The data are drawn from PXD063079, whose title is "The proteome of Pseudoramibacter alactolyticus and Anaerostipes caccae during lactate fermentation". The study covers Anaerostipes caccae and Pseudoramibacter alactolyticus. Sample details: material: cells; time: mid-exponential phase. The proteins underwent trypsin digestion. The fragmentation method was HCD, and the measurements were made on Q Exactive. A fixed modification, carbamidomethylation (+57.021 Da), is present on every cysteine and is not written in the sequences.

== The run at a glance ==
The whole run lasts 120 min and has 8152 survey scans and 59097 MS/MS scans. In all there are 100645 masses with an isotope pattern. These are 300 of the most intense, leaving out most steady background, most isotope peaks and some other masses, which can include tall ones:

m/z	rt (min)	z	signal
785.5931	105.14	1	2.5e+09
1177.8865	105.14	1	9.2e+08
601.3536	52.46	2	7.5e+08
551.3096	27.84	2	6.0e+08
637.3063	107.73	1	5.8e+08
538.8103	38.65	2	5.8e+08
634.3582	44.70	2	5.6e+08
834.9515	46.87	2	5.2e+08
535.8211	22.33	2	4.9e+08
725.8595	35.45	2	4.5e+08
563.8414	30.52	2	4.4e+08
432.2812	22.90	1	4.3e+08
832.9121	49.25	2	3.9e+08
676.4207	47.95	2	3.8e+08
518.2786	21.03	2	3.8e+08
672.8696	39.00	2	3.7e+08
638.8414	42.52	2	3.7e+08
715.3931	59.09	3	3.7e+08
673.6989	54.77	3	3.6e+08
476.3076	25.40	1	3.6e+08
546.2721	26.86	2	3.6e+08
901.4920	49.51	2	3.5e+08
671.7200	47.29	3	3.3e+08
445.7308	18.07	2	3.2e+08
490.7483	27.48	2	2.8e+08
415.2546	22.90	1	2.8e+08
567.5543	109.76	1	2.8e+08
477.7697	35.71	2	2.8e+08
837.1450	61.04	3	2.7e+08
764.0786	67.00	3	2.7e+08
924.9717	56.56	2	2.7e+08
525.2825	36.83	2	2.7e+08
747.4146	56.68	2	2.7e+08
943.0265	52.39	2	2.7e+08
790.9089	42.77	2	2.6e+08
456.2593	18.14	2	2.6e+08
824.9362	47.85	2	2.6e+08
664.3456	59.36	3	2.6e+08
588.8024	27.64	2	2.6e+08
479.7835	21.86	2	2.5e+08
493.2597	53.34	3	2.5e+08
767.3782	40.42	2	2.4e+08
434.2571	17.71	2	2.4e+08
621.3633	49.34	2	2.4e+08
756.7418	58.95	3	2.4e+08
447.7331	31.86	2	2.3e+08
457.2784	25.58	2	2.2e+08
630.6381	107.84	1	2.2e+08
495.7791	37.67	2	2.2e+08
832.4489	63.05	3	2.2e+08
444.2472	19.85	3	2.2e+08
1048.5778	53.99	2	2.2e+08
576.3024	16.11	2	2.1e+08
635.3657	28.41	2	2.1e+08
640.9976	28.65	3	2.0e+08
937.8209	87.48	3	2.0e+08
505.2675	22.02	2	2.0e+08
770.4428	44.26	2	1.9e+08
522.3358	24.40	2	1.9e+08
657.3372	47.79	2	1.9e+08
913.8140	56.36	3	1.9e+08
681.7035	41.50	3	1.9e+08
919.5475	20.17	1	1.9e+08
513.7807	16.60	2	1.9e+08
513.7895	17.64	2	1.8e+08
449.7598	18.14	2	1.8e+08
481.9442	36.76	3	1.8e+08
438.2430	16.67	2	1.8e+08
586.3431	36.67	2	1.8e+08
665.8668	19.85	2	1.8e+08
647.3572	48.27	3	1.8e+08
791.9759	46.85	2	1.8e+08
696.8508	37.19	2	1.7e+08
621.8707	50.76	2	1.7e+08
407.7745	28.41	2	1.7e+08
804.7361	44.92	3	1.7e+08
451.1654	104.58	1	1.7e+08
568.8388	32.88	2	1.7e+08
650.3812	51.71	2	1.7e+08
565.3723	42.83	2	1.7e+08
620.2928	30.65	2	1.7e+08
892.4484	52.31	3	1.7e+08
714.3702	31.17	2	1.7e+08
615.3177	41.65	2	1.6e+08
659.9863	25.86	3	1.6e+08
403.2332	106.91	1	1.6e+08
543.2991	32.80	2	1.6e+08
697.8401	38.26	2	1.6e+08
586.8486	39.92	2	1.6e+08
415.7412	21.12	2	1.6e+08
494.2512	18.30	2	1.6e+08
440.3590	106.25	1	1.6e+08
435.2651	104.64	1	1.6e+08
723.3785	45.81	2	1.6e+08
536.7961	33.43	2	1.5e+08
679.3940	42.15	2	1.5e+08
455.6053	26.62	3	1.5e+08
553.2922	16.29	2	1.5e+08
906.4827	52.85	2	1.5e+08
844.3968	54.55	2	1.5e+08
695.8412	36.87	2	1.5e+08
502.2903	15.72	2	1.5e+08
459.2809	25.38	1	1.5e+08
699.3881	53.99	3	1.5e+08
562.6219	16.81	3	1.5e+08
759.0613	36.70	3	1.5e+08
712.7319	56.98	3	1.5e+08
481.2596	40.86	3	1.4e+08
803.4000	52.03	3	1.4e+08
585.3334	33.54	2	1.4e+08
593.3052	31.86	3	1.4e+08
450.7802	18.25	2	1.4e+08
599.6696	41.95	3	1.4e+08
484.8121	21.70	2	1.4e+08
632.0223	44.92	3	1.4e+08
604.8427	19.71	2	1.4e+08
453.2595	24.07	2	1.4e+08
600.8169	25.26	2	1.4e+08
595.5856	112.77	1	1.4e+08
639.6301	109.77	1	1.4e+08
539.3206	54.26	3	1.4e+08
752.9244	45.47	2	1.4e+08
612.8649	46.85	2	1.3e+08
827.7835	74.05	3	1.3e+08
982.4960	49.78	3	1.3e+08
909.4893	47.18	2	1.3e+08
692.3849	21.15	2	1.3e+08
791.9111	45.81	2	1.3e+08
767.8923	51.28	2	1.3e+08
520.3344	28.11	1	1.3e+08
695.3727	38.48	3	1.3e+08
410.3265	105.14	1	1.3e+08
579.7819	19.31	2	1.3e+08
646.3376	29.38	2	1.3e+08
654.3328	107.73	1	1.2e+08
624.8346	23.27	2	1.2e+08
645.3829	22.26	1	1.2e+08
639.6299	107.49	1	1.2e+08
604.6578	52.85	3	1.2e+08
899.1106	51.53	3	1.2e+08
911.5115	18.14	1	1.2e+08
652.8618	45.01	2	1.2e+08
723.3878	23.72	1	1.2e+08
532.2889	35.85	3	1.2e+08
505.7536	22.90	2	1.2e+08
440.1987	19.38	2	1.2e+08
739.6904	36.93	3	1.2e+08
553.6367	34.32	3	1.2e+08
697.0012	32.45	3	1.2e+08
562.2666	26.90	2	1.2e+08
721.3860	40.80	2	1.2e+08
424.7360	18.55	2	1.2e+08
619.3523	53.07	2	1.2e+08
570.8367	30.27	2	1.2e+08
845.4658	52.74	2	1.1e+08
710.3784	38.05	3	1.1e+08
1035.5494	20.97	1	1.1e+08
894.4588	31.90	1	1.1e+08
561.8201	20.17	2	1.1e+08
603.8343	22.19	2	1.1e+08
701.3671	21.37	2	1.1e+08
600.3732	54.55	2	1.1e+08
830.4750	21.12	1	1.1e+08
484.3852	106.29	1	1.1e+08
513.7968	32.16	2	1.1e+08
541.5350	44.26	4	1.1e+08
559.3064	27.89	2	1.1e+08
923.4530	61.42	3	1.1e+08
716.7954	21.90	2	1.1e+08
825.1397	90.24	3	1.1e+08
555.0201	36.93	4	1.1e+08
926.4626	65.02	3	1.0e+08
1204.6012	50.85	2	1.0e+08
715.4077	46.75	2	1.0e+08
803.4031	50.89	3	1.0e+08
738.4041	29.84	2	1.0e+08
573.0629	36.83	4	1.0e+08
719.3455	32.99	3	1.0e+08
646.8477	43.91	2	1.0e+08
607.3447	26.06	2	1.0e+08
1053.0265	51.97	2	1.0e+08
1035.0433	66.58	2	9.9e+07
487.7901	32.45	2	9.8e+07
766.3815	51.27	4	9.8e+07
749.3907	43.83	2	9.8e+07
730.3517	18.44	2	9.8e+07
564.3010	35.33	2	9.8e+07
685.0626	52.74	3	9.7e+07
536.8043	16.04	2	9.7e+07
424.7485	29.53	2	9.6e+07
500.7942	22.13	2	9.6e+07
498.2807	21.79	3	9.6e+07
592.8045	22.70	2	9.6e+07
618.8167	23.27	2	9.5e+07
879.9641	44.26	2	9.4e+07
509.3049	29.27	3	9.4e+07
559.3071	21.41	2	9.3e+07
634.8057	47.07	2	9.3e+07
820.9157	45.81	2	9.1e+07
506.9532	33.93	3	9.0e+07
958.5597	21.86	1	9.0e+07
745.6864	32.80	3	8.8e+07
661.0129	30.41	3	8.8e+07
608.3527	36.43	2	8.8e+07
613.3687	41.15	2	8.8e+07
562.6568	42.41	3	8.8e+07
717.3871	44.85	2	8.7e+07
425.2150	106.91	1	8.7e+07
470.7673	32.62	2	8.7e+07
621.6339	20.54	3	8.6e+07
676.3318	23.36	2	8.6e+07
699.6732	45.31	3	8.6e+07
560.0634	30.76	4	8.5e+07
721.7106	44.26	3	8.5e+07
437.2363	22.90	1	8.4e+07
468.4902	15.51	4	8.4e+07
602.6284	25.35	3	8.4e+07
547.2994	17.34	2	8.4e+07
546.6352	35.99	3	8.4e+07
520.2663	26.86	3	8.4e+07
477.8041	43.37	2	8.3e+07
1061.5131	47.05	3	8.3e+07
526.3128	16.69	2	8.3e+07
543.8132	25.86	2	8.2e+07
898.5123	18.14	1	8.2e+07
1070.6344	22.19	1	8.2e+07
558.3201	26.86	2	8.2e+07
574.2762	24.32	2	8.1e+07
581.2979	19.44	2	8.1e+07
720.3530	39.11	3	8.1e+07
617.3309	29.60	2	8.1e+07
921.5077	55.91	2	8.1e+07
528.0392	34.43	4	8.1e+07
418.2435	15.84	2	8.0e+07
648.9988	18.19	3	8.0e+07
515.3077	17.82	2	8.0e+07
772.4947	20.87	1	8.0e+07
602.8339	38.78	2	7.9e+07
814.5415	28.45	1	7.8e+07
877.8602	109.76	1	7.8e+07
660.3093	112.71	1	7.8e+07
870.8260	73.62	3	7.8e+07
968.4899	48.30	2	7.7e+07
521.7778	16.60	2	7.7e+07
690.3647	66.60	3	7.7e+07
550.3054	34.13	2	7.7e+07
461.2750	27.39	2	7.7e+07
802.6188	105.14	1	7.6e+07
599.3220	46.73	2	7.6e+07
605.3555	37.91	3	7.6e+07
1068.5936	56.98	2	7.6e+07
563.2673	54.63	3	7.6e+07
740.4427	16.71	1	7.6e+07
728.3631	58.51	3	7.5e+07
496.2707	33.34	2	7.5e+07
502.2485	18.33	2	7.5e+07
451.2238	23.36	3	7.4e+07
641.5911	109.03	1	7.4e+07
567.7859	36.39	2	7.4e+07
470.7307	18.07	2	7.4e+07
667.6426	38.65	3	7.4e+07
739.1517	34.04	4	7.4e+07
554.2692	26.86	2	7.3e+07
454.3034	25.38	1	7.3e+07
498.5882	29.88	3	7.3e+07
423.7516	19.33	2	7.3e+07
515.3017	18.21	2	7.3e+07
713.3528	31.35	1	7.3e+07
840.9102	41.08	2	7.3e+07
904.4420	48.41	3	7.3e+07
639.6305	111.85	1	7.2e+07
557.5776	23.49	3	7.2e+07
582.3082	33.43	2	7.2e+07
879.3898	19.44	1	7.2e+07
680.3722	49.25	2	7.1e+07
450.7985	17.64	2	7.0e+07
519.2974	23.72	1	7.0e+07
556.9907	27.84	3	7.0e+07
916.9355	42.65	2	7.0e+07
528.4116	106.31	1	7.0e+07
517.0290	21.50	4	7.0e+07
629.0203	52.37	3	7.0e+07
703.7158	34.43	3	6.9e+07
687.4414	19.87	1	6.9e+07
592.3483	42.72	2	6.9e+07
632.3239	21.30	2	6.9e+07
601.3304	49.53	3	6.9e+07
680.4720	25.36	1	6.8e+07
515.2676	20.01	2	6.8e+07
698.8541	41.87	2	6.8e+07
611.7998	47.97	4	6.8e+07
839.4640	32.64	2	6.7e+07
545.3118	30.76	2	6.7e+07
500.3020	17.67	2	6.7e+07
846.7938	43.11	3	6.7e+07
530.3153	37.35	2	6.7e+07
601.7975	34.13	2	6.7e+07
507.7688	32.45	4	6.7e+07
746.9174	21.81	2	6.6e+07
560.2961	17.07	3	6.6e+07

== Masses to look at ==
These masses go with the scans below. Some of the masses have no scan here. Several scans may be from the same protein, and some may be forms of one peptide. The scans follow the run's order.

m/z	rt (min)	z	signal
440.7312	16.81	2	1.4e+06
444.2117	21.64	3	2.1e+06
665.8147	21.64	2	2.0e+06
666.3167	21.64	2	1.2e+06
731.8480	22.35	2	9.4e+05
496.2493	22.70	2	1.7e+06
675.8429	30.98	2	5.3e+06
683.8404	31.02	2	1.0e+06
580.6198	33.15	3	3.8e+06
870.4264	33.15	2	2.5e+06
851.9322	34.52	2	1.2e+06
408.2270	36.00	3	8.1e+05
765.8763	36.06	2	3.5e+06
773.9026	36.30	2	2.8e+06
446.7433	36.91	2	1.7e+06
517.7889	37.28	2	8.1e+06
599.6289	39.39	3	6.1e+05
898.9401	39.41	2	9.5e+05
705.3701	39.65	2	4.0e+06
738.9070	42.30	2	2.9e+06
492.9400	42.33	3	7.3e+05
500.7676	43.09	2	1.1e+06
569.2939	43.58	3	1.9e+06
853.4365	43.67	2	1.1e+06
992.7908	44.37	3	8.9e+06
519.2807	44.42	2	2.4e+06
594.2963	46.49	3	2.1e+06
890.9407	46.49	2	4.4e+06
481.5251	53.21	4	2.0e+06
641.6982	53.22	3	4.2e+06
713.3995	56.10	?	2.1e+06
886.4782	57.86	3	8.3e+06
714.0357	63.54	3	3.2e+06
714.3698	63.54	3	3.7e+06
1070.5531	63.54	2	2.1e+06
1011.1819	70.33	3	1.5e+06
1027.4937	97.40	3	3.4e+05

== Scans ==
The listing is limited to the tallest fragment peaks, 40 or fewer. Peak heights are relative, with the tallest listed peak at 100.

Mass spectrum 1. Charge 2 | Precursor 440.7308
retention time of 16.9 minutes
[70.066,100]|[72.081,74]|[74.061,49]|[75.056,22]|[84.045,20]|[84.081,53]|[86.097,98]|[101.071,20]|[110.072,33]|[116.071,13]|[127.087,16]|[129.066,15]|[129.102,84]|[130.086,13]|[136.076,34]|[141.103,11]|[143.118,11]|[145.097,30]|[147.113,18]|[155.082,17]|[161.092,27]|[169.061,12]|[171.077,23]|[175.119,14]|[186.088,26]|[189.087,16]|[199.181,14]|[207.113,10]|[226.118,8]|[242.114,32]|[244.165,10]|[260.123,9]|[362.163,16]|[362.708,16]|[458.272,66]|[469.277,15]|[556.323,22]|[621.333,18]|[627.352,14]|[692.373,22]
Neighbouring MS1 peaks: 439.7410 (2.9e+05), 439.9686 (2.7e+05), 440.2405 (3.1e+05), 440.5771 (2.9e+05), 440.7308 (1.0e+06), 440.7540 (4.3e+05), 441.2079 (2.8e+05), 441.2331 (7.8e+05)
Putative peptide: TSAYPSVR (confidence 99%)
From: Cytidylate kinase (cmk, B0MJ42, Anaerostipes caccae)
Assigned peaks:
ion	m/z
y1	175.119
y4	458.272
y5	621.333
y6	692.373
b2	189.087
b3	260.123
b2-H2O	171.077
b3-H2O	242.114
a1	74.061
a2	161.092
imm(P)	70.066
imm(V)	72.081
imm(Y)	136.076

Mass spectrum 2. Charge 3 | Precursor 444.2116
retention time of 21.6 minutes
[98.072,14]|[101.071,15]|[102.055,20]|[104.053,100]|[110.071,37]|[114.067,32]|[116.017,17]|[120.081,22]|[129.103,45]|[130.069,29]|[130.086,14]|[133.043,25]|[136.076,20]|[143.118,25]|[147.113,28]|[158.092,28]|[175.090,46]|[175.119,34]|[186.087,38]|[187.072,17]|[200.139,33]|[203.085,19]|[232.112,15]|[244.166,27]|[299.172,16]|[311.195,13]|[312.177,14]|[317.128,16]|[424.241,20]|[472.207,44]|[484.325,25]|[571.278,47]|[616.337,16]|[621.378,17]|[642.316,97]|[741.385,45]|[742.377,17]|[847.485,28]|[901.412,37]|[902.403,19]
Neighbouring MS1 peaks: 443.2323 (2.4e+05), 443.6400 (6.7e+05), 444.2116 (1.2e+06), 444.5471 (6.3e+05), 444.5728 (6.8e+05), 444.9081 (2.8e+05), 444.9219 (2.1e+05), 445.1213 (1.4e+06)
Putative peptide: MANLCVAVCHR (confidence 99%)
From: Alpha-1,4 glucan phosphorylase (glgP, B0M9V7, Anaerostipes caccae)
Assigned peaks:
ion	m/z
y1	175.119
y2	312.177
y3	472.207
y4	571.278
y5	642.316
y6	741.385
y7	901.412
b2	203.085
b3	317.128
y1-NH3	158.092
a2	175.090
internal AN	186.087
internal ANL	299.172
imm(M)	104.053
imm(H)	110.071
imm(C(cam))	133.043

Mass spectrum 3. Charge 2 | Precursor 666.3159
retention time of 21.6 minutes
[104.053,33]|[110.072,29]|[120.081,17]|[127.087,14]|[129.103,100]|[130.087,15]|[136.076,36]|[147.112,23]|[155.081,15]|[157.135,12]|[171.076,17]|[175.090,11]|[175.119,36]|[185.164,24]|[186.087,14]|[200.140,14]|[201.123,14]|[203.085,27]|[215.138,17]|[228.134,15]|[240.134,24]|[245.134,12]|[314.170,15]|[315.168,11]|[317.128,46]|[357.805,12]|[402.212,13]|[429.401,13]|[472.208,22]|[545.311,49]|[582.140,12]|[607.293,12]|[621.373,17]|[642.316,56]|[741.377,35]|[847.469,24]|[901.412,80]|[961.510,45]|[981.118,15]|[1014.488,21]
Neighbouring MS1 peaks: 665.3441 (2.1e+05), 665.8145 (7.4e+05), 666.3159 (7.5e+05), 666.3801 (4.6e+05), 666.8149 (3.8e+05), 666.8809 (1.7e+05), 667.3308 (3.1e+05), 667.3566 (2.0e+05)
Putative peptide: MANLCVAVCHR picked at isotope +1 (confidence 99%)
From: Alpha-1,4 glucan phosphorylase (glgP, B0M9V7, Anaerostipes caccae)
Assigned peaks:
ion	m/z
y1	175.119
y3	472.208
y5	642.316
y6	741.377
y7	901.412
y8	1014.488
b2	203.085
b3	317.128
a2	175.090
imm(M)	104.053
imm(H)	110.072

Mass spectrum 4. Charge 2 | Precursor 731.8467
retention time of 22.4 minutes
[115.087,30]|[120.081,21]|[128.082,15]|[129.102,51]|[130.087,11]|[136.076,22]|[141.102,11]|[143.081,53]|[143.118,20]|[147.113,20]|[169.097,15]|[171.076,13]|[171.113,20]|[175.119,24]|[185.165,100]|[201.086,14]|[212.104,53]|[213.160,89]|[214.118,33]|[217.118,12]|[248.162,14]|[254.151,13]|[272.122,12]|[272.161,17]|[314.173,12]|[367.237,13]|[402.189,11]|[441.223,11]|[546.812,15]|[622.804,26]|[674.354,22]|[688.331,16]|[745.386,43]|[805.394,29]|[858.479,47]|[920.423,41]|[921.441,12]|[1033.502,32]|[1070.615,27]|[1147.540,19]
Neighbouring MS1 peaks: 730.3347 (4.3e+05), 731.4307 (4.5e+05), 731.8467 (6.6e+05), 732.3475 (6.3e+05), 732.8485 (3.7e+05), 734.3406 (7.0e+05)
Putative peptide: MSPNIDTNDLNTK (confidence 99%)
From: Translation initiation factor IF-3 (infC, B0MJJ8, Anaerostipes caccae)
Assigned peaks:
ion	m/z
y1	147.113
y2	248.162
y7	805.394
y8	920.423
y9	1033.502
y10	1147.540
y11++	622.804
y1-H2O	129.102
y1-NH3	130.087

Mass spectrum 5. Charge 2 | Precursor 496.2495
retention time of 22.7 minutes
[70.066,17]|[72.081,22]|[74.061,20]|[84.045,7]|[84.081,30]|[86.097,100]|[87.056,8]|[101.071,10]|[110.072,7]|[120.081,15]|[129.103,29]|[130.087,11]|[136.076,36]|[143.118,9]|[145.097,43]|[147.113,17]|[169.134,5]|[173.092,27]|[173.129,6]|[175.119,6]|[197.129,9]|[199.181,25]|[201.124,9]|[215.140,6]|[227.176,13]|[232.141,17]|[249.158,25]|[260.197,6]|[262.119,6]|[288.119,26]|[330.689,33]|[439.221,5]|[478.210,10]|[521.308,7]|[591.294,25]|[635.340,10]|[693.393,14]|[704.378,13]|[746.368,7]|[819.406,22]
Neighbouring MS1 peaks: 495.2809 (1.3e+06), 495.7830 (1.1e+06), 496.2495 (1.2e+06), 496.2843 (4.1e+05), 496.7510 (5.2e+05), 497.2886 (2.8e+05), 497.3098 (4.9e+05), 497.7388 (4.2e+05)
Putative peptide: TADILMDGR (confidence 99%)
From: Cytidylate kinase (cmk, B0MJ42, Anaerostipes caccae)
Assigned peaks:
ion	m/z
y1	175.119
y2	232.141
y4	478.210
y5	591.294
y6	704.378
y7	819.406
b2	173.092
b3	288.119
a1	74.061
a2	145.097
internal IL-CO	199.181
internal IL	227.176
imm(L/I)	86.097

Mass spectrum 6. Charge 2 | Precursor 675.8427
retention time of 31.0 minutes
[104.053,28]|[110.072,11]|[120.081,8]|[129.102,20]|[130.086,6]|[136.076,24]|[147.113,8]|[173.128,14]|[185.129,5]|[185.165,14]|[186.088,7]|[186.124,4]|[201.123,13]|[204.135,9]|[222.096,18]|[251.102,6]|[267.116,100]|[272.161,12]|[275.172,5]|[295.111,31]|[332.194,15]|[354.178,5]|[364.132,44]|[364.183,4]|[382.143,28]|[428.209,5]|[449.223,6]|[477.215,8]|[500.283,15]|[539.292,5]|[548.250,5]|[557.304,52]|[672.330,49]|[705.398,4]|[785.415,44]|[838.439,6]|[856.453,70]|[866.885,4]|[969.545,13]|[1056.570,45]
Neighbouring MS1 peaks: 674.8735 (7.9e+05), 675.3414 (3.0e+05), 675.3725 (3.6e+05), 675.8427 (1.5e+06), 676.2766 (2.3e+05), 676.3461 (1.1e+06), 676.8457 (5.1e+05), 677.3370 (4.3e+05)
Putative peptide: MYSIAIDGPAGAGK (confidence 99%)
From: Cytidylate kinase (cmk, B0MJ42, Anaerostipes caccae)
Assigned peaks:
ion	m/z
y1	147.113
y2	204.135
y3	275.172
y4	332.194
y6	500.283
y7	557.304
y8	672.330
y9	785.415
y10	856.453
y11	969.545
y12	1056.570
b2	295.111
b3	382.143
y1-H2O	129.102
y1-NH3	130.086
y2-H2O	186.124
y10-H2O	838.439
b3-H2O	364.132
b4-H2O	477.215
b5-H2O	548.250
a2	267.116
internal SI-CO	173.128
internal IA	185.129
internal GAG	186.088
internal SI	201.123
internal YS	251.102
internal SIA	272.161
internal PAGAG	354.178
imm(M)	104.053
imm(Y)	136.076

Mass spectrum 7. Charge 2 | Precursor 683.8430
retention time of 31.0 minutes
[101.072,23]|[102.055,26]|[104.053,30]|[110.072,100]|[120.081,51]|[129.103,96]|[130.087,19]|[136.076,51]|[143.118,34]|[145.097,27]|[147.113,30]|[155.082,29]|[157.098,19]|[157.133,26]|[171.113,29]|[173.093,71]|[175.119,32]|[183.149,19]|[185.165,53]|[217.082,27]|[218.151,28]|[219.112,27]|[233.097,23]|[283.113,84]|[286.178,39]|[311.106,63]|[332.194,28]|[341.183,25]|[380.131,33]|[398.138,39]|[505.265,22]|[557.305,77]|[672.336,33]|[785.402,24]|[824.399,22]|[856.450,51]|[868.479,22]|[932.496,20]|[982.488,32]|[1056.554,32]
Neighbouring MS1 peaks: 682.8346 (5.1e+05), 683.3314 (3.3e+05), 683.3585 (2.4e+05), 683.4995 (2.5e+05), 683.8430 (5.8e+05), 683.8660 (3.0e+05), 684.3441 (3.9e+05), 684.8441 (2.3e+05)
Compared with scan 6, the neutral mass is about 16.00 Da heavier. Recurring here: scan 6's y1, y4, y7, y8, y10 and y12. Shifted by that mass: scan 6's b2 to 311.106, b3 to 398.138.
Putative peptide: M[Oxidation]YSIAIDGPAGAGK (confidence 90%)
From: Cytidylate kinase (cmk, B0MJ42, Anaerostipes caccae)
Assigned peaks:
ion	m/z
y1	147.113
y4	332.194
y7	557.305
y8	672.336
y10	856.450
y12	1056.554
b2	311.106
b3	398.138
y1-H2O	129.103
y1-NH3	130.087
b3-H2O	380.131
a2	283.113
imm(M)	104.053
imm(Y)	136.076

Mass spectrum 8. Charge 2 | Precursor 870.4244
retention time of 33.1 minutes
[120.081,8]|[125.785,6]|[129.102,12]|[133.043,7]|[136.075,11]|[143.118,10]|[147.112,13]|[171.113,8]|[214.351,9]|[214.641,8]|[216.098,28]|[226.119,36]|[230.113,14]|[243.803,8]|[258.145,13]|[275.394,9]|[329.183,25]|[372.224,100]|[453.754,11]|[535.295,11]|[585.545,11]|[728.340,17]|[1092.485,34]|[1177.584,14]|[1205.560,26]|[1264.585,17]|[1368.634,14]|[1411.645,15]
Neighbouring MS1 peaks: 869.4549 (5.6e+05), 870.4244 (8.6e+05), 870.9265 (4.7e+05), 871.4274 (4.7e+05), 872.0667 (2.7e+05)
Putative peptide: TNLFHDSYNIYPQK (confidence 99%)
From: Alpha-1,4 glucan phosphorylase (glgP, B0M9V7, Anaerostipes caccae)
Assigned peaks:
ion	m/z
y1	147.112
y3	372.224
y4	535.295
y10	1264.585
y11	1411.645
b2	216.098
b3	329.183
b6	728.340
b9	1092.485
b10	1205.560
b11	1368.634
y1-H2O	129.102
y2-NH3	258.145
internal PQ	226.119
imm(F)	120.081
imm(Y)	136.075

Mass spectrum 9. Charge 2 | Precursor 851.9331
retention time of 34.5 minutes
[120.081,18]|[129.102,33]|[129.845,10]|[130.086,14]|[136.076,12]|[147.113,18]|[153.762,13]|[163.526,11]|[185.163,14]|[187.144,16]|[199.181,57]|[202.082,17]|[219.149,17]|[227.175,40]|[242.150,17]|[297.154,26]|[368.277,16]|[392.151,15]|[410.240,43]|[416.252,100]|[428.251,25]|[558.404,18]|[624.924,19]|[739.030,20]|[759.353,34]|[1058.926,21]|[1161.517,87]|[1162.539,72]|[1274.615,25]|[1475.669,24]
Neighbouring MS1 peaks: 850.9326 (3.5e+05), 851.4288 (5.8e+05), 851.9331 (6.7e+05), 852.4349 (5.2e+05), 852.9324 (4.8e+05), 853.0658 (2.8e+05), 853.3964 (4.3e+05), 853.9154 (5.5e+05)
Putative peptide: LINSIGDMVNNDPATK picked at isotope +1 (confidence 90%)
From: Alpha-1,4 glucan phosphorylase (glgP, B0M9V7, Anaerostipes caccae)
Assigned peaks:
ion	m/z
y1	147.113
y4	416.252
y7	759.353
y11	1161.517
y12	1274.615
y14	1475.669
b2	227.175
b4	428.251
y1-H2O	129.102
y1-NH3	130.086
b4-H2O	410.240
a2	199.181
internal NS	202.082

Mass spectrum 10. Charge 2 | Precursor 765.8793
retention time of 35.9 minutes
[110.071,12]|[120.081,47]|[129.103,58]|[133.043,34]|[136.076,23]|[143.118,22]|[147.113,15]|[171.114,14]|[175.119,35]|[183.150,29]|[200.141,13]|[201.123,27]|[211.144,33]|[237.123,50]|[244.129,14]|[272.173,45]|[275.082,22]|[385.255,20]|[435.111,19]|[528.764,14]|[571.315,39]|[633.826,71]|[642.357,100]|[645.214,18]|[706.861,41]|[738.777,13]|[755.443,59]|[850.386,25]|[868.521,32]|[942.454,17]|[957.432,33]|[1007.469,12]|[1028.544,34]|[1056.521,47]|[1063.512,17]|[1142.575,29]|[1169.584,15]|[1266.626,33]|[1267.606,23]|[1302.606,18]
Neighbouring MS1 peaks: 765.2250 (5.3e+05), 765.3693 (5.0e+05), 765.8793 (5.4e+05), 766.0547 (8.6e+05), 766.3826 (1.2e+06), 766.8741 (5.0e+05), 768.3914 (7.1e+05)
Putative peptide: EVCNCLIAGELPR (confidence 99%)
From: Alpha-1,4 glucan phosphorylase (glgP, B0M9V7, Anaerostipes caccae)
Assigned peaks:
ion	m/z
y1	175.119
y2	272.173
y3	385.255
y5	571.315
y6	642.357
y7	755.443
y8	868.521
y9	1028.544
y11	1302.606
b5-H2O	645.214
a2	201.123
internal CNC	435.111
imm(C(cam))	133.043

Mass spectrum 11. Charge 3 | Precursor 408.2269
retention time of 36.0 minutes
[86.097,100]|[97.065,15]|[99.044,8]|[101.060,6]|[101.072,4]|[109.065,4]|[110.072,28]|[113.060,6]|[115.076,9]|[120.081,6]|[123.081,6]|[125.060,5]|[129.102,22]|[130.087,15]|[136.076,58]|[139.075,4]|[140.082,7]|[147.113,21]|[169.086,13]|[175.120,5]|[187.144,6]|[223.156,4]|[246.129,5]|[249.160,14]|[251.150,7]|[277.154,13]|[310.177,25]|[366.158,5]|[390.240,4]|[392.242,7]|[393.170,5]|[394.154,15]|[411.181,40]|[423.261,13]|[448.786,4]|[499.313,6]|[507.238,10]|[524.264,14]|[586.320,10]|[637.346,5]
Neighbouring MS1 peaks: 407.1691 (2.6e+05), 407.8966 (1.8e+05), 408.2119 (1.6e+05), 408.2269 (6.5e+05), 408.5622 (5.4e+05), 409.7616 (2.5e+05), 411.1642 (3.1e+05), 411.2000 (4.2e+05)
Putative peptide: CLHIIYLYK (confidence 99%)
From: Alpha-1,4 glucan phosphorylase (glgP, B0M9V7, Anaerostipes caccae)
Assigned peaks:
ion	m/z
y1	147.113
y2	310.177
y3	423.261
y4	586.320
b3	411.181
b4	524.264
b5	637.346
y1-H2O	129.102
y1-NH3	130.087
b3-H2O	393.170
a2	246.129
internal LH-CO	223.156
internal IY-CO	249.160
internal LH	251.150
internal IY	277.154
internal IIY	390.240
imm(L/I)	86.097
imm(H)	110.072
imm(Y)	136.076

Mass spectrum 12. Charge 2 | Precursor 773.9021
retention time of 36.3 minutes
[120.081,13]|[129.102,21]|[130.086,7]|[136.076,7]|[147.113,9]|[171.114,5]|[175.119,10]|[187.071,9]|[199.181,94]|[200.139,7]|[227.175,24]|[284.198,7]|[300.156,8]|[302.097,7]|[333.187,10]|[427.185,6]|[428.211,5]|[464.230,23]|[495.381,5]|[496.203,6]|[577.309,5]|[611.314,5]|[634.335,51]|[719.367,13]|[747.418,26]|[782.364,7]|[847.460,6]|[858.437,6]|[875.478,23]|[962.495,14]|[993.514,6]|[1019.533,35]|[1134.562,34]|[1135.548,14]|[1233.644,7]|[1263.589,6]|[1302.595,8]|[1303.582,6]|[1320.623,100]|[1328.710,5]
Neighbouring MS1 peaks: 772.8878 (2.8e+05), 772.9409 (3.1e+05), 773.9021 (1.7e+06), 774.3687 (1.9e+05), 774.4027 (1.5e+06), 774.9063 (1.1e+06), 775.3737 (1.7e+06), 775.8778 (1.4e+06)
Putative peptide: LIGEDGSQLGIMSAR (confidence 99%)
From: Translation initiation factor IF-3 (infC, B0MJJ8, Anaerostipes caccae)
Assigned peaks:
ion	m/z
y1	175.119
y3	333.187
y4	464.230
y5	577.309
y6	634.335
y7	747.418
y8	875.478
y9	962.495
y10	1019.533
y11	1134.562
y12	1263.589
y13	1320.623
b2	227.175
b3	284.198
y8-NH3	858.437
y13-H2O	1302.595
y13-NH3	1303.582
b8-H2O	782.364
a2	199.181
internal IG	171.114
internal GE	187.071
internal IGE	300.156
internal GED	302.097

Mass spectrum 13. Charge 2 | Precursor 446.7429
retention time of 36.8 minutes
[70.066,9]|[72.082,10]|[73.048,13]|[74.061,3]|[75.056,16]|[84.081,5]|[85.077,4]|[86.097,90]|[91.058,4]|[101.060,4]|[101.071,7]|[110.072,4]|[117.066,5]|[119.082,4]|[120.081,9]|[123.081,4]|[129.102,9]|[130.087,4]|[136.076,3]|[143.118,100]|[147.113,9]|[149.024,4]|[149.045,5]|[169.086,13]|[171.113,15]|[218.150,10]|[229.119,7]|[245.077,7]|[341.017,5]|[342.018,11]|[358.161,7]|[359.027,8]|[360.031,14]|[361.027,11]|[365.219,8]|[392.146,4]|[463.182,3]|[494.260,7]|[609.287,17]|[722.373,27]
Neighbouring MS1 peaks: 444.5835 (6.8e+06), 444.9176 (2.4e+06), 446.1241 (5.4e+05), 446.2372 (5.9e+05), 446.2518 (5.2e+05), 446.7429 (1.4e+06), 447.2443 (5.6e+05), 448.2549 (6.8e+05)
Putative peptide: GILDEFAK (confidence 99%)
From: Translation initiation factor IF-3 (infC, B0MJJ8, Anaerostipes caccae)
Assigned peaks:
ion	m/z
y1	147.113
y2	218.150
y3	365.219
y4	494.260
y5	609.287
y6	722.373
b2	171.113
y1-H2O	129.102
y1-NH3	130.087
a2	143.118
internal LD	229.119
internal DE	245.077
internal LDE	358.161
internal DEF	392.146
internal DEFA	463.182
imm(K-NH3)	84.081
imm(L/I)	86.097
imm(F)	120.081

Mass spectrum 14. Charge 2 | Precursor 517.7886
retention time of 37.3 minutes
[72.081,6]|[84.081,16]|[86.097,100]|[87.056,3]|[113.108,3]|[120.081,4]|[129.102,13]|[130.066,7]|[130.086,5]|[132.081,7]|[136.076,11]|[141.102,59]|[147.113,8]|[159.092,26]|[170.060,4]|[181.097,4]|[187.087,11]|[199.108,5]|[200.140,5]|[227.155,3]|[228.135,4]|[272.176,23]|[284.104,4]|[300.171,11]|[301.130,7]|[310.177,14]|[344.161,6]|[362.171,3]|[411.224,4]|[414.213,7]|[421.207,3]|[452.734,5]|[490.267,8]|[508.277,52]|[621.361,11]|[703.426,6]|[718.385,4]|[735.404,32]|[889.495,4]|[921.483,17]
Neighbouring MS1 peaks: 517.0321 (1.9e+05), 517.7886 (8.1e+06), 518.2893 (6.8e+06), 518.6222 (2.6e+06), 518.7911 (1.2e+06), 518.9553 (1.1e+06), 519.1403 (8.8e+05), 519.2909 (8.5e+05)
Putative peptide: IWNLPTYK (confidence 99%)
From: Alpha-1,4 glucan phosphorylase (glgP, B0M9V7, Anaerostipes caccae)
Assigned peaks:
ion	m/z
y1	147.113
y2	310.177
y3	411.224
y4	508.277
y5	621.361
y6	735.404
y7	921.483
b2	300.171
b3	414.213
y1-H2O	129.102
y1-NH3	130.086
y4-H2O	490.267
y7-NH3++	452.734
a2	272.176
internal PT-H2O	181.097
internal PT	199.108
internal NL-CO	200.140
internal NL	228.135
internal WN	301.130
internal PTY-H2O	344.161
internal PTY	362.171
imm(K-NH3)	84.081
imm(L/I)	86.097
imm(N)	87.056
imm(Y)	136.076
imm(W)	159.092

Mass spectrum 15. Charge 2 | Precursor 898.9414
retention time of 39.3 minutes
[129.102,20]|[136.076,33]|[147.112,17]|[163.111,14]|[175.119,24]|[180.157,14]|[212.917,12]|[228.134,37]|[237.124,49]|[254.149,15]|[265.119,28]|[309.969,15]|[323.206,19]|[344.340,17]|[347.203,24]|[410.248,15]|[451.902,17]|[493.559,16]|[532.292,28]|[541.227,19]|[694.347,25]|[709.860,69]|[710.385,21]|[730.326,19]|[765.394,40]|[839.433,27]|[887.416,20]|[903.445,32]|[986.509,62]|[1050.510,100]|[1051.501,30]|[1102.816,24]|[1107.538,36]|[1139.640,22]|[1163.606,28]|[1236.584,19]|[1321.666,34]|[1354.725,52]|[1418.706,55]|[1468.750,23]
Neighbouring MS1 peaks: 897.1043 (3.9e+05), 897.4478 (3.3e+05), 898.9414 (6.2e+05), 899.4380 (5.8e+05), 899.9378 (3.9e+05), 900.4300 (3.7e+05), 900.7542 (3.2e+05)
Putative peptide: TYNPGTIFEQNPM[Oxidation]IR (confidence 99%)
From: Alpha-1,4 glucan phosphorylase (glgP, B0M9V7, Anaerostipes caccae)
Assigned peaks:
ion	m/z
y1	175.119
y4	532.292
y7	903.445
y8	1050.510
y9	1163.606
y11	1321.666
y12	1418.706
y12++	709.860
b2	265.119
y8-CH4SO	986.509
y13-CH4SO	1468.750
a2	237.124
imm(Y)	136.076

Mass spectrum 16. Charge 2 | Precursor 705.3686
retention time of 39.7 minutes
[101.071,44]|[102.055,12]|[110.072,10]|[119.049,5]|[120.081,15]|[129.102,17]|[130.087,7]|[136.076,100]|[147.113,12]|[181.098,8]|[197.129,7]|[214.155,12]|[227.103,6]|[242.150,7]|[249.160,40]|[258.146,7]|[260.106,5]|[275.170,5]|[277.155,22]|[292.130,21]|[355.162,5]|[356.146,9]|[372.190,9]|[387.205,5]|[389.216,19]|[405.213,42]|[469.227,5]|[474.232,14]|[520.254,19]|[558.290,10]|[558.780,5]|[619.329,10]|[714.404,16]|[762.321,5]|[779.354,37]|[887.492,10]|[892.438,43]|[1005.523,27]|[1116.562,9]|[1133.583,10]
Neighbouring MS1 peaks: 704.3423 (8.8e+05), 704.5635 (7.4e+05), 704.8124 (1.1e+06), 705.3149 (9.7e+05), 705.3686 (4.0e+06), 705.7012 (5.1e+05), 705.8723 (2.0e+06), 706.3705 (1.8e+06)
Putative peptide: IYQIICVMNQK (confidence 99%)
From: Alpha-1,4 glucan phosphorylase (glgP, B0M9V7, Anaerostipes caccae)
Assigned peaks:
ion	m/z
y1	147.113
y2	275.170
y3	389.216
y4	520.254
y5	619.329
y6	779.354
y7	892.438
y8	1005.523
y9	1133.583
b2	277.155
b3	405.213
y1-H2O	129.102
y1-NH3	130.087
y2-NH3	258.146
y3-NH3	372.190
y6-NH3	762.321
y9-NH3	1116.562
y9-NH3++	558.780
b3-H2O	387.205
a2	249.160
internal QI-CO	214.155
internal QI	242.150
internal CV	260.106
internal YQ	292.130
imm(Q)	101.071
imm(Y)	136.076

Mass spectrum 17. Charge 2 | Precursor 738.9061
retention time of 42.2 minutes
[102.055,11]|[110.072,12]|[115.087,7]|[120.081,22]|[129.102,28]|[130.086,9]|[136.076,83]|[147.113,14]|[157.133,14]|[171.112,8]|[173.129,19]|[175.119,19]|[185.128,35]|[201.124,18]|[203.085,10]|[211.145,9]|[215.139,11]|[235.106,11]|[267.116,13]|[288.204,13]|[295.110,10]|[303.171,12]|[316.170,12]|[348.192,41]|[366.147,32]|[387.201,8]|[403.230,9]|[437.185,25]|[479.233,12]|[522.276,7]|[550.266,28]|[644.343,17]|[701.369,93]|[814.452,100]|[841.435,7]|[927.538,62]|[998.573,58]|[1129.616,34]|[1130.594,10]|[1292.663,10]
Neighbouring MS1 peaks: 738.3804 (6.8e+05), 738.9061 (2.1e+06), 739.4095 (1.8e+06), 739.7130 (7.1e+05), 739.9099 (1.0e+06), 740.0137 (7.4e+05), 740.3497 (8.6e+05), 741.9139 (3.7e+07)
Putative peptide: IAYMAIIGNNQIR (confidence 99%)
From: Alpha-1,4 glucan phosphorylase (glgP, B0M9V7, Anaerostipes caccae)
Assigned peaks:
ion	m/z
y1	175.119
y2	288.204
y5	644.343
y6	701.369
y7	814.452
y8	927.538
y9	998.573
y10	1129.616
b2	185.128
b3	348.192
b4	479.233
b5	550.266
a2	157.133
a5	522.276
internal IG	171.112
internal MA	203.085
internal AY	235.106
internal YM-CO	267.116
internal YM	295.110
internal MAI	316.170
internal AYM	366.147
internal AYMA	437.185
imm(Y)	136.076

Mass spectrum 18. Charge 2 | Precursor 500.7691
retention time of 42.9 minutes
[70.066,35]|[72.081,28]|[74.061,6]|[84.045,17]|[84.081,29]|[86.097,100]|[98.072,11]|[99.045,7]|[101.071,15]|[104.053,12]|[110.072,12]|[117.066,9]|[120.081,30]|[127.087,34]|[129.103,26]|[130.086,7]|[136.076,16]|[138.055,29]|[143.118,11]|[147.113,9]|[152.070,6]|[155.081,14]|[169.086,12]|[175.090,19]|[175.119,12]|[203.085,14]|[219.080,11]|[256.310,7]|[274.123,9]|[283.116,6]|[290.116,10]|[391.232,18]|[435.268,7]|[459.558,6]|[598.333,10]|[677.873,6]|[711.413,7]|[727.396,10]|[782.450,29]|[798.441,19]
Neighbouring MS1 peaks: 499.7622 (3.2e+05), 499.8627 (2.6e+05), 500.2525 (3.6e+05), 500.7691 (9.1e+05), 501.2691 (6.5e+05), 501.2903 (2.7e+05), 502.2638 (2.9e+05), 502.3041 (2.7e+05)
Putative peptide: AM[Oxidation]ALYFIR (confidence 99%)
From: Cytidylate kinase (cmk, B0MJ42, Anaerostipes caccae)
Assigned peaks:
ion	m/z
y1	175.119
y3	435.268
y4	598.333
y5	711.413
y6	782.450
b2	219.080
b3	290.116
b2-CH4SO	155.081
imm(L/I)	86.097
imm(M)	104.053
imm(F)	120.081
imm(Y)	136.076

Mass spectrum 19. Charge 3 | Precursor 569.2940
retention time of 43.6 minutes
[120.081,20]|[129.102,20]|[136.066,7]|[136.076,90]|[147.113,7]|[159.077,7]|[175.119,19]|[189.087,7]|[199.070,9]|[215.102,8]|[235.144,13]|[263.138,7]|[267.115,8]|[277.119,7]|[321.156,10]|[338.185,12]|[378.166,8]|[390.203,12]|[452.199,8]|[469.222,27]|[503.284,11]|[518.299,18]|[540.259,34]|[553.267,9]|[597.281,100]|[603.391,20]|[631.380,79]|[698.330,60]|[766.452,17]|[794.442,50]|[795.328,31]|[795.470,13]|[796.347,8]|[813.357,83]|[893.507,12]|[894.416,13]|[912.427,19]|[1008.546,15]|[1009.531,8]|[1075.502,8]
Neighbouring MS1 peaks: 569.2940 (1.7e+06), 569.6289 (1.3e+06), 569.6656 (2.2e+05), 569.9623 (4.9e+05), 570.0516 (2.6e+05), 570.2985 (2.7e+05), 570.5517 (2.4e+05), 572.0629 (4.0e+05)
Putative peptide: KLEFIYVDTGAMYR (confidence 99%)
From: Cytidylate kinase (cmk, B0MJ42, Anaerostipes caccae)
Assigned peaks:
ion	m/z
y1	175.119
y2	338.185
y3	469.222
y4	540.259
y5	597.281
y6	698.330
y7	813.357
y8	912.427
y9	1075.502
b4	518.299
b5	631.380
b6	794.442
b7	893.507
b8	1008.546
y2-NH3	321.156
y3-NH3	452.199
y8-H2O	894.416
a5	603.391
a6	766.452
internal TG	159.077
internal VD	215.102
internal YV-CO	235.144
internal YV	263.138
internal EF	277.119
internal YVD	378.166
internal LEF	390.203
internal LEFI	503.284
internal EFIY	553.267
imm(F)	120.081
imm(Y)	136.076

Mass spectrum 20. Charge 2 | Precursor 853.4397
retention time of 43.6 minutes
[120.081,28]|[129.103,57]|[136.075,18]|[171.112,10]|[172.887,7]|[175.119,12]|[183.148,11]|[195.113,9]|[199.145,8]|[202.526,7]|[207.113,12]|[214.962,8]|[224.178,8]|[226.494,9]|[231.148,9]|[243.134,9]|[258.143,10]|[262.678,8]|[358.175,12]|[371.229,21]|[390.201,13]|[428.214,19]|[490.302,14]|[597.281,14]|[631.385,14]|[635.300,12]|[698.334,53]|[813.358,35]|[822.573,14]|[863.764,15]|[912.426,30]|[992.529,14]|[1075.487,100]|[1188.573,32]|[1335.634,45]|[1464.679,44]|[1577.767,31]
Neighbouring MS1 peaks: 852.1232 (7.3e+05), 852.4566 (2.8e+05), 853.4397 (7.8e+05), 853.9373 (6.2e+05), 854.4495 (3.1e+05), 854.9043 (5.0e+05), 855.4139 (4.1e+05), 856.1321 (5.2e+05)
Same neutral mass as scan 19, at another charge and at about the same time. Recurring here: that scan's b5, y1, y5, y6, y7, y8 and y9.
Putative peptide: KLEFIYVDTGAMYR (confidence 99%)
From: Cytidylate kinase (cmk, B0MJ42, Anaerostipes caccae)
Assigned peaks:
ion	m/z
y1	175.119
y5	597.281
y6	698.334
y7	813.358
y8	912.426
y9	1075.487
y10	1188.573
y11	1335.634
y12	1464.679
y13	1577.767
b3	371.229
b5	631.385
b2-H2O	224.178
internal LE	243.134
internal LEF	390.201
imm(F)	120.081
imm(Y)	136.075

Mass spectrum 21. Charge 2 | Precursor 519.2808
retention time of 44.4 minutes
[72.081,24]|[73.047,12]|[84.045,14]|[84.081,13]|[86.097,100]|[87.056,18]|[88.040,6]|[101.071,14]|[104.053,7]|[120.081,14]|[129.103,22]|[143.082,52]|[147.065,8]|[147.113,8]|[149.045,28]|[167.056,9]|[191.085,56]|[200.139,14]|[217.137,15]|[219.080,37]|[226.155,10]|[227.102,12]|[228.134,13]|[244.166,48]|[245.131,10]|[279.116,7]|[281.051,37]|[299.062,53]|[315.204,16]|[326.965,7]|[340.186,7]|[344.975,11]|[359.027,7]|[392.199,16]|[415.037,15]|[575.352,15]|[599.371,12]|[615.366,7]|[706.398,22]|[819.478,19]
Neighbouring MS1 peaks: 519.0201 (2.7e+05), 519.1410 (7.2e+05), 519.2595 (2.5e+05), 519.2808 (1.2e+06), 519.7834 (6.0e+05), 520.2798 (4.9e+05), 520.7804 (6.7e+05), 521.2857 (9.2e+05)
Putative peptide: SMIMFLAPK (confidence 99%)
From: Translation initiation factor IF-3 (infC, B0MJJ8, Anaerostipes caccae)
Assigned peaks:
ion	m/z
y1	147.113
y2	244.166
y3	315.204
y5	575.352
y6	706.398
y7	819.478
b2	219.080
y1-H2O	129.103
y2-H2O	226.155
a2	191.085
internal MI-CO	217.137
internal MI	245.131
internal MF	279.116
internal IMF	392.199
imm(K-NH3)	84.081
imm(L/I)	86.097
imm(M)	104.053
imm(F)	120.081

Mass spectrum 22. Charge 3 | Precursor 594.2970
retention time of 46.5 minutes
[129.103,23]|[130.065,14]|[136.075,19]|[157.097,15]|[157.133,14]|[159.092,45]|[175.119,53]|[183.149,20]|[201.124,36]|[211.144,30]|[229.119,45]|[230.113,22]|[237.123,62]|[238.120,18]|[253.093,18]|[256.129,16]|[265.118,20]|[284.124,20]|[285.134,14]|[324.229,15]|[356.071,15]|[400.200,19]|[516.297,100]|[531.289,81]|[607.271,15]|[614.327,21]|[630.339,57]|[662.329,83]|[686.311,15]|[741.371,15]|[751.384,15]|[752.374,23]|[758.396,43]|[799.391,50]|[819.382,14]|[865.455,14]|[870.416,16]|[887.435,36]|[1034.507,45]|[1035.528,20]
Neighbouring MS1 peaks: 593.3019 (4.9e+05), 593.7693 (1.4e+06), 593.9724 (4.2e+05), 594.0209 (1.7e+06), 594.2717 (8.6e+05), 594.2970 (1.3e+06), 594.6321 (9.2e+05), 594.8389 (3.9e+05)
Relative to scan 15, this peptide measures about 16.00 Da lighter. The peaks in common include scan 15's b2 and y1. Shifted by that mass: scan 15's y4 to 516.297, y7 to 887.435, y8 to 1034.507.
Putative peptide: TYNPGTIFEQNPMIR (confidence 99%)
From: Alpha-1,4 glucan phosphorylase (glgP, B0M9V7, Anaerostipes caccae)
Assigned peaks:
ion	m/z
y1	175.119
y4	516.297
y5	630.339
y6	758.396
y7	887.435
y8	1034.507
b2	265.118
y6-NH3	741.371
y7-NH3	870.416
a2	237.123
internal PGT-H2O	238.120
internal PGT	256.129
imm(Y)	136.075

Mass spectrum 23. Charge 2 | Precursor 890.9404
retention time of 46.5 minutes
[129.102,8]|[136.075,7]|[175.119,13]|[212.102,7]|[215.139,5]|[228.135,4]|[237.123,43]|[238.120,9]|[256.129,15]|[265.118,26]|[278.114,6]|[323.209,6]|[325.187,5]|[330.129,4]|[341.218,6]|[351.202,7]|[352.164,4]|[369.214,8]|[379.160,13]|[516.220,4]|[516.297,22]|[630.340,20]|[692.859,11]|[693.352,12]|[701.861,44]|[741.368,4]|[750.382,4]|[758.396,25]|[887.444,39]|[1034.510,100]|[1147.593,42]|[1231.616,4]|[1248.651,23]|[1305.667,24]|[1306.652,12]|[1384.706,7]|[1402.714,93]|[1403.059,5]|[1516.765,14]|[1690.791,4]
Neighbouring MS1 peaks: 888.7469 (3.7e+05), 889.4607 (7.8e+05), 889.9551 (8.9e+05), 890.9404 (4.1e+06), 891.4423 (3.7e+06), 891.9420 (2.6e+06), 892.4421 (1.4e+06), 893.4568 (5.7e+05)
The same neutral mass as scan 22, in a different charge state and at about the same time. Recurring here: that scan's b2, y1, y4, y5, y6, y7 and y8.
Putative peptide: TYNPGTIFEQNPMIR (confidence 99%)
From: Alpha-1,4 glucan phosphorylase (glgP, B0M9V7, Anaerostipes caccae)
Assigned peaks:
ion	m/z
y1	175.119
y4	516.297
y5	630.340
y6	758.396
y7	887.444
y8	1034.510
y9	1147.593
y10	1248.651
y11	1305.667
y12	1402.714
y12++	701.861
y13	1516.765
b2	265.118
b3	379.160
y6-NH3	741.368
y10-NH3	1231.616
y12-H2O	1384.706
y12-H2O++	692.859
y12-NH3++	693.352
a2	237.123
internal NP	212.102
internal TI	215.139
internal PGT-H2O	238.120
internal PGT	256.129
internal YN	278.114
internal PGTI	369.214
imm(Y)	136.075

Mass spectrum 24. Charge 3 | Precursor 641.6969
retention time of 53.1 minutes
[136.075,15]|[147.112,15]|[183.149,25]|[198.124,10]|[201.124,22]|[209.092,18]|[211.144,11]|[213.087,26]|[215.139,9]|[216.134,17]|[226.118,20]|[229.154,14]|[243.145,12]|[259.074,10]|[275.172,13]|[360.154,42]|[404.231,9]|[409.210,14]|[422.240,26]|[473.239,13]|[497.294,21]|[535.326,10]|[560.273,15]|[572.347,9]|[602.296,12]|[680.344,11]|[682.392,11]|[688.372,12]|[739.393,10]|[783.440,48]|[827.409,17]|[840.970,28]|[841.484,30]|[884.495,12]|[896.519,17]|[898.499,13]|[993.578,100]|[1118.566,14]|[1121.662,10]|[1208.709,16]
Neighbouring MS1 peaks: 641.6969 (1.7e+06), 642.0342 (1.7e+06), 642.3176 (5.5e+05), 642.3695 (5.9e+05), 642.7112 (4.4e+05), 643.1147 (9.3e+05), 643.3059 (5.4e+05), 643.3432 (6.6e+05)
Putative peptide: KNPDFLSKPITFIFGAK (confidence 99%)
From: Alpha-1,4 glucan phosphorylase (glgP, B0M9V7, Anaerostipes caccae)
Assigned peaks:
ion	m/z
y1	147.112
y3	275.172
y4	422.240
y5	535.326
y6	682.392
y7	783.440
y8	896.519
y9	993.578
y9++	497.294
y10	1121.662
y11	1208.709
y15++	840.970
b2	243.145
b5	602.296
y2-NH3	201.124
y4-H2O	404.231
b2-NH3	226.118
internal PI-CO	183.149
internal SK-H2O	198.124
internal PI	211.144
internal PD	213.087
internal IT	215.139
internal SK	216.134
internal PDF	360.154
internal PDFL	473.239
internal PDFLS	560.273
internal PITFI	572.347
internal PDFLSK	688.372

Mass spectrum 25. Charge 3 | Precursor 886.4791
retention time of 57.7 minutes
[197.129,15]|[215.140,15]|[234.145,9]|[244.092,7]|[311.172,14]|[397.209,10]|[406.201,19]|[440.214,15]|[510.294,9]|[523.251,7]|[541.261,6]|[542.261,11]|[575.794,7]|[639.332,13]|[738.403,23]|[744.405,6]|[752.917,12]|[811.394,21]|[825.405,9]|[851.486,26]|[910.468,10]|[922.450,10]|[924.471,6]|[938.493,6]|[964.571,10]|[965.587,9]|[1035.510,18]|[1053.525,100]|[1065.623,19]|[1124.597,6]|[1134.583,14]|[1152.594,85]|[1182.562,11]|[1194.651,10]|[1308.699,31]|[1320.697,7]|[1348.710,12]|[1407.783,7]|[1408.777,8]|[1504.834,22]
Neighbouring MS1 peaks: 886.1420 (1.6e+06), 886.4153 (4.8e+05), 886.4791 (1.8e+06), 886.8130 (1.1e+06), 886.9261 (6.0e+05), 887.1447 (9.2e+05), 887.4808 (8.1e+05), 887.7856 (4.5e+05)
Putative peptide: unidentified

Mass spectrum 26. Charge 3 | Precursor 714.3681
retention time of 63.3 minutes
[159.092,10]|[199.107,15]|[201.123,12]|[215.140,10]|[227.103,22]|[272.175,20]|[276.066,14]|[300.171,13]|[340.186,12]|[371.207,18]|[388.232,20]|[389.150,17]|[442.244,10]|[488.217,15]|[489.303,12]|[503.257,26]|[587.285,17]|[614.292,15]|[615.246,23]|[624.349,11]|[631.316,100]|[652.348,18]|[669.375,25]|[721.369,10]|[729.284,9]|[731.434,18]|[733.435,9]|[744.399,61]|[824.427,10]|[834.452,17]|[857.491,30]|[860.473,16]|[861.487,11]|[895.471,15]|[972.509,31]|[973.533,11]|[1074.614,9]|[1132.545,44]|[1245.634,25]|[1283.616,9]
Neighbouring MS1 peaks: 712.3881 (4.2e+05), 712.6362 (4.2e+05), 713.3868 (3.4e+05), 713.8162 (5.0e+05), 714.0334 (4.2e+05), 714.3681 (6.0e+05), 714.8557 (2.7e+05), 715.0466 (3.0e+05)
Putative peptide: WLALANPELCDLIQDNVR picked at isotope +1 (confidence 99%)
From: Alpha-1,4 glucan phosphorylase (glgP, B0M9V7, Anaerostipes caccae)
Assigned peaks:
ion	m/z
y3	388.232
y4	503.257
y5	631.316
y6	744.399
y7	857.491
y8	972.509
y9	1132.545
y10	1245.634
b2	300.171
b3	371.207
b6	669.375
b8	895.471
b11	1283.616
y5-NH3	614.292
b6-NH3	652.348
a2	272.175
internal PE-CO	199.107
internal PE	227.103
internal CD	276.066
internal PEL	340.186
internal LCD	389.150
internal PELCD	615.246
imm(W)	159.092

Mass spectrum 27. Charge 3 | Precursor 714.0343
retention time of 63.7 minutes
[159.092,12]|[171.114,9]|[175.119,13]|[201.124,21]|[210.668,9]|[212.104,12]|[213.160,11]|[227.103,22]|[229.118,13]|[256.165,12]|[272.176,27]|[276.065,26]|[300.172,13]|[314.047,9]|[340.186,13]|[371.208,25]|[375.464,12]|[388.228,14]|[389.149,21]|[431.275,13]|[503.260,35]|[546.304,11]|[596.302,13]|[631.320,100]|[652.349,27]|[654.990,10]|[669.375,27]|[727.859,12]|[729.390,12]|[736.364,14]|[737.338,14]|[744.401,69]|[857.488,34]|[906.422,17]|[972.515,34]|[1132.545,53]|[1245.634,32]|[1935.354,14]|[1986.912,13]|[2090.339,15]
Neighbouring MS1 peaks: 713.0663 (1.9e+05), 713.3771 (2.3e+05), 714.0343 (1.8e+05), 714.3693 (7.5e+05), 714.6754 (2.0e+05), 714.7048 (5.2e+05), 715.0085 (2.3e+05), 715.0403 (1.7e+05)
Putative peptide: WLALANPELCDLIQDNVR (confidence 99%)
From: Alpha-1,4 glucan phosphorylase (glgP, B0M9V7, Anaerostipes caccae)
Assigned peaks:
ion	m/z
y1	175.119
y3	388.228
y4	503.260
y5	631.320
y6	744.401
y7	857.488
y8	972.515
y9	1132.545
y10	1245.634
y12++	736.364
b2	300.172
b3	371.208
b6	669.375
y12-NH3++	727.859
b6-NH3	652.349
a2	272.176
internal DL-CO	201.124
internal NP	212.104
internal PE	227.103
internal DL	229.118
internal ALA	256.165
internal CD	276.065
internal PEL	340.186
internal LCD	389.149
imm(W)	159.092

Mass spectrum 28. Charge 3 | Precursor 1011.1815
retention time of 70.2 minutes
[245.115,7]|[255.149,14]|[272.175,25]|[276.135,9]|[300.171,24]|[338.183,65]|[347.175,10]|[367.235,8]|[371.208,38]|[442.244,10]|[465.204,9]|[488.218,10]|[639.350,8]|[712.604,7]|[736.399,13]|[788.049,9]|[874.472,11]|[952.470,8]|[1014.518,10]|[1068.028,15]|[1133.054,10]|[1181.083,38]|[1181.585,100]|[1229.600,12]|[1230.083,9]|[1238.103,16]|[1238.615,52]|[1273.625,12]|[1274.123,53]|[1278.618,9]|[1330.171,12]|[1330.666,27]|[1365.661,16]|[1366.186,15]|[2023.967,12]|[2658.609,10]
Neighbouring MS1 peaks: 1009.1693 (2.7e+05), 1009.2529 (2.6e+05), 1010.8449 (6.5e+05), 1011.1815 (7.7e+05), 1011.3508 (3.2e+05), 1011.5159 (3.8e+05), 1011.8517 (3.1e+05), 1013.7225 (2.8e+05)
Putative peptide: WLALANPELCDLIQDNVRGDLLGDYR picked at isotope +2 (confidence 90%)
From: Alpha-1,4 glucan phosphorylase (glgP, B0M9V7, Anaerostipes caccae)
Assigned peaks:
ion	m/z
y2	338.183
y6	736.399
y18++	1068.028
y20++	1181.083
y21++	1238.103
y22++	1273.625
y23++	1330.171
b2	300.171
b3	371.208
y21-NH3++	1229.600
a2	272.175
internal RGDL	442.244
y20++ isotope	1181.585
y21++ isotope	1238.615
y22++ isotope	1274.123
y23++ isotope	1330.666

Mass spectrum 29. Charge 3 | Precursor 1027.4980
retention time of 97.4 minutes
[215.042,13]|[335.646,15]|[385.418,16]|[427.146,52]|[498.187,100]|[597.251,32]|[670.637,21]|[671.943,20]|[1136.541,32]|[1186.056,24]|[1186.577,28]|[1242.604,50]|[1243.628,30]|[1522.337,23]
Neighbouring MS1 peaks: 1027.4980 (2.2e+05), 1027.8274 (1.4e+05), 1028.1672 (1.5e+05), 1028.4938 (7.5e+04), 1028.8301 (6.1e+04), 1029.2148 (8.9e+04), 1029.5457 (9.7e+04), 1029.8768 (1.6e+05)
Putative peptide: [Gln->pyro-Glu]-QAEDAVLVDSSGM[Oxidation]TIEEVADTVIREFEK (confidence 60%); or something else (confidence 40%)
From: Cytidylate kinase (cmk, B0MJ42, Anaerostipes caccae), if the peptide is right
Assigned peaks:
ion	m/z
y20++	1136.541
y21++	1186.056
y22++	1242.604
b4	427.146
b5	498.187
b6	597.251

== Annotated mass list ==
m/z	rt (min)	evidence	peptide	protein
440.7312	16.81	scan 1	TSAYPSVR	cmk
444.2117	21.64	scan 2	MANLCVAVCHR	glgP
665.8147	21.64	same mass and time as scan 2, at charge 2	MANLCVAVCHR	glgP
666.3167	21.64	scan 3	MANLCVAVCHR picked at isotope +1	glgP
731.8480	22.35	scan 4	MSPNIDTNDLNTK	infC
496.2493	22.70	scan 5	TADILMDGR	cmk
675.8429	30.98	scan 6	MYSIAIDGPAGAGK	cmk
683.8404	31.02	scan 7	M[Oxidation]YSIAIDGPAGAGK	cmk
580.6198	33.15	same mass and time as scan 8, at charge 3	TNLFHDSYNIYPQK	glgP
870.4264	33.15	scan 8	TNLFHDSYNIYPQK	glgP
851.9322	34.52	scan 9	LINSIGDMVNNDPATK picked at isotope +1	glgP
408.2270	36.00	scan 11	CLHIIYLYK	glgP
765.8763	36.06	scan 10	EVCNCLIAGELPR	glgP
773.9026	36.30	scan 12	LIGEDGSQLGIMSAR	infC
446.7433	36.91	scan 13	GILDEFAK	infC
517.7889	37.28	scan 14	IWNLPTYK	glgP
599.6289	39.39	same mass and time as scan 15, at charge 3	TYNPGTIFEQNPM[Oxidation]IR	glgP
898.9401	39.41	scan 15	TYNPGTIFEQNPM[Oxidation]IR	glgP
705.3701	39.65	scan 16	IYQIICVMNQK	glgP
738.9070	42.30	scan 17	IAYMAIIGNNQIR	glgP
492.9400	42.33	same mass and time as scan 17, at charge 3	IAYMAIIGNNQIR	glgP
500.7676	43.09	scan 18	AM[Oxidation]ALYFIR	cmk
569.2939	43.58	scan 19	KLEFIYVDTGAMYR	cmk
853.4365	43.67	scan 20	KLEFIYVDTGAMYR	cmk
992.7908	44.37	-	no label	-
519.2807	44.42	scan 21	SMIMFLAPK	infC
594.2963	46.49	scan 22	TYNPGTIFEQNPMIR	glgP
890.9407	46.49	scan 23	TYNPGTIFEQNPMIR	glgP
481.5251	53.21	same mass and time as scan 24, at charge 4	KNPDFLSKPITFIFGAK	glgP
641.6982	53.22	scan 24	KNPDFLSKPITFIFGAK	glgP
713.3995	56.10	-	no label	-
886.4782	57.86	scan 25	no label	-
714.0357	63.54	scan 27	WLALANPELCDLIQDNVR	glgP
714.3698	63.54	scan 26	WLALANPELCDLIQDNVR picked at isotope +1	glgP
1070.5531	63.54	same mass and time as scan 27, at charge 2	WLALANPELCDLIQDNVR	glgP
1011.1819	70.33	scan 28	WLALANPELCDLIQDNVRGDLLGDYR picked at isotope +2	glgP
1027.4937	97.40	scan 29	[Gln->pyro-Glu]-QAEDAVLVDSSGM[Oxidation]TIEEVADTVIREFEK (uncertain)	cmk, if the peptide is right

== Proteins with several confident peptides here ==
- Scans 1, 5, 6, 7, 18, 19 and 20: 5 peptides of Cytidylate kinase (cmk, B0MJ42, Anaerostipes caccae). These scans cover residues 1-14, 24-45, 99-106 and 119-127 of its 220 residues. Scan 29 may belong here too.
- Scans 2, 3, 8, 9, 10, 11, 14, 15, 16, 17, 22, 23, 24, 26, 27 and 28: 12 peptides of Alpha-1,4 glucan phosphorylase (glgP, B0M9V7, Anaerostipes caccae). These scans cover residues 381-391, 407-430, 444-457, 470-495, 559-567, 571-587, 601-616, 705-732 and 810-817 of its 817 residues.
- Scans 4, 12, 13 and 21: 4 peptides of Translation initiation factor IF-3 (infC, B0MJJ8, Anaerostipes caccae). These scans cover residues 13-27, 85-97, 130-137 and 155-163 of its 164 residues.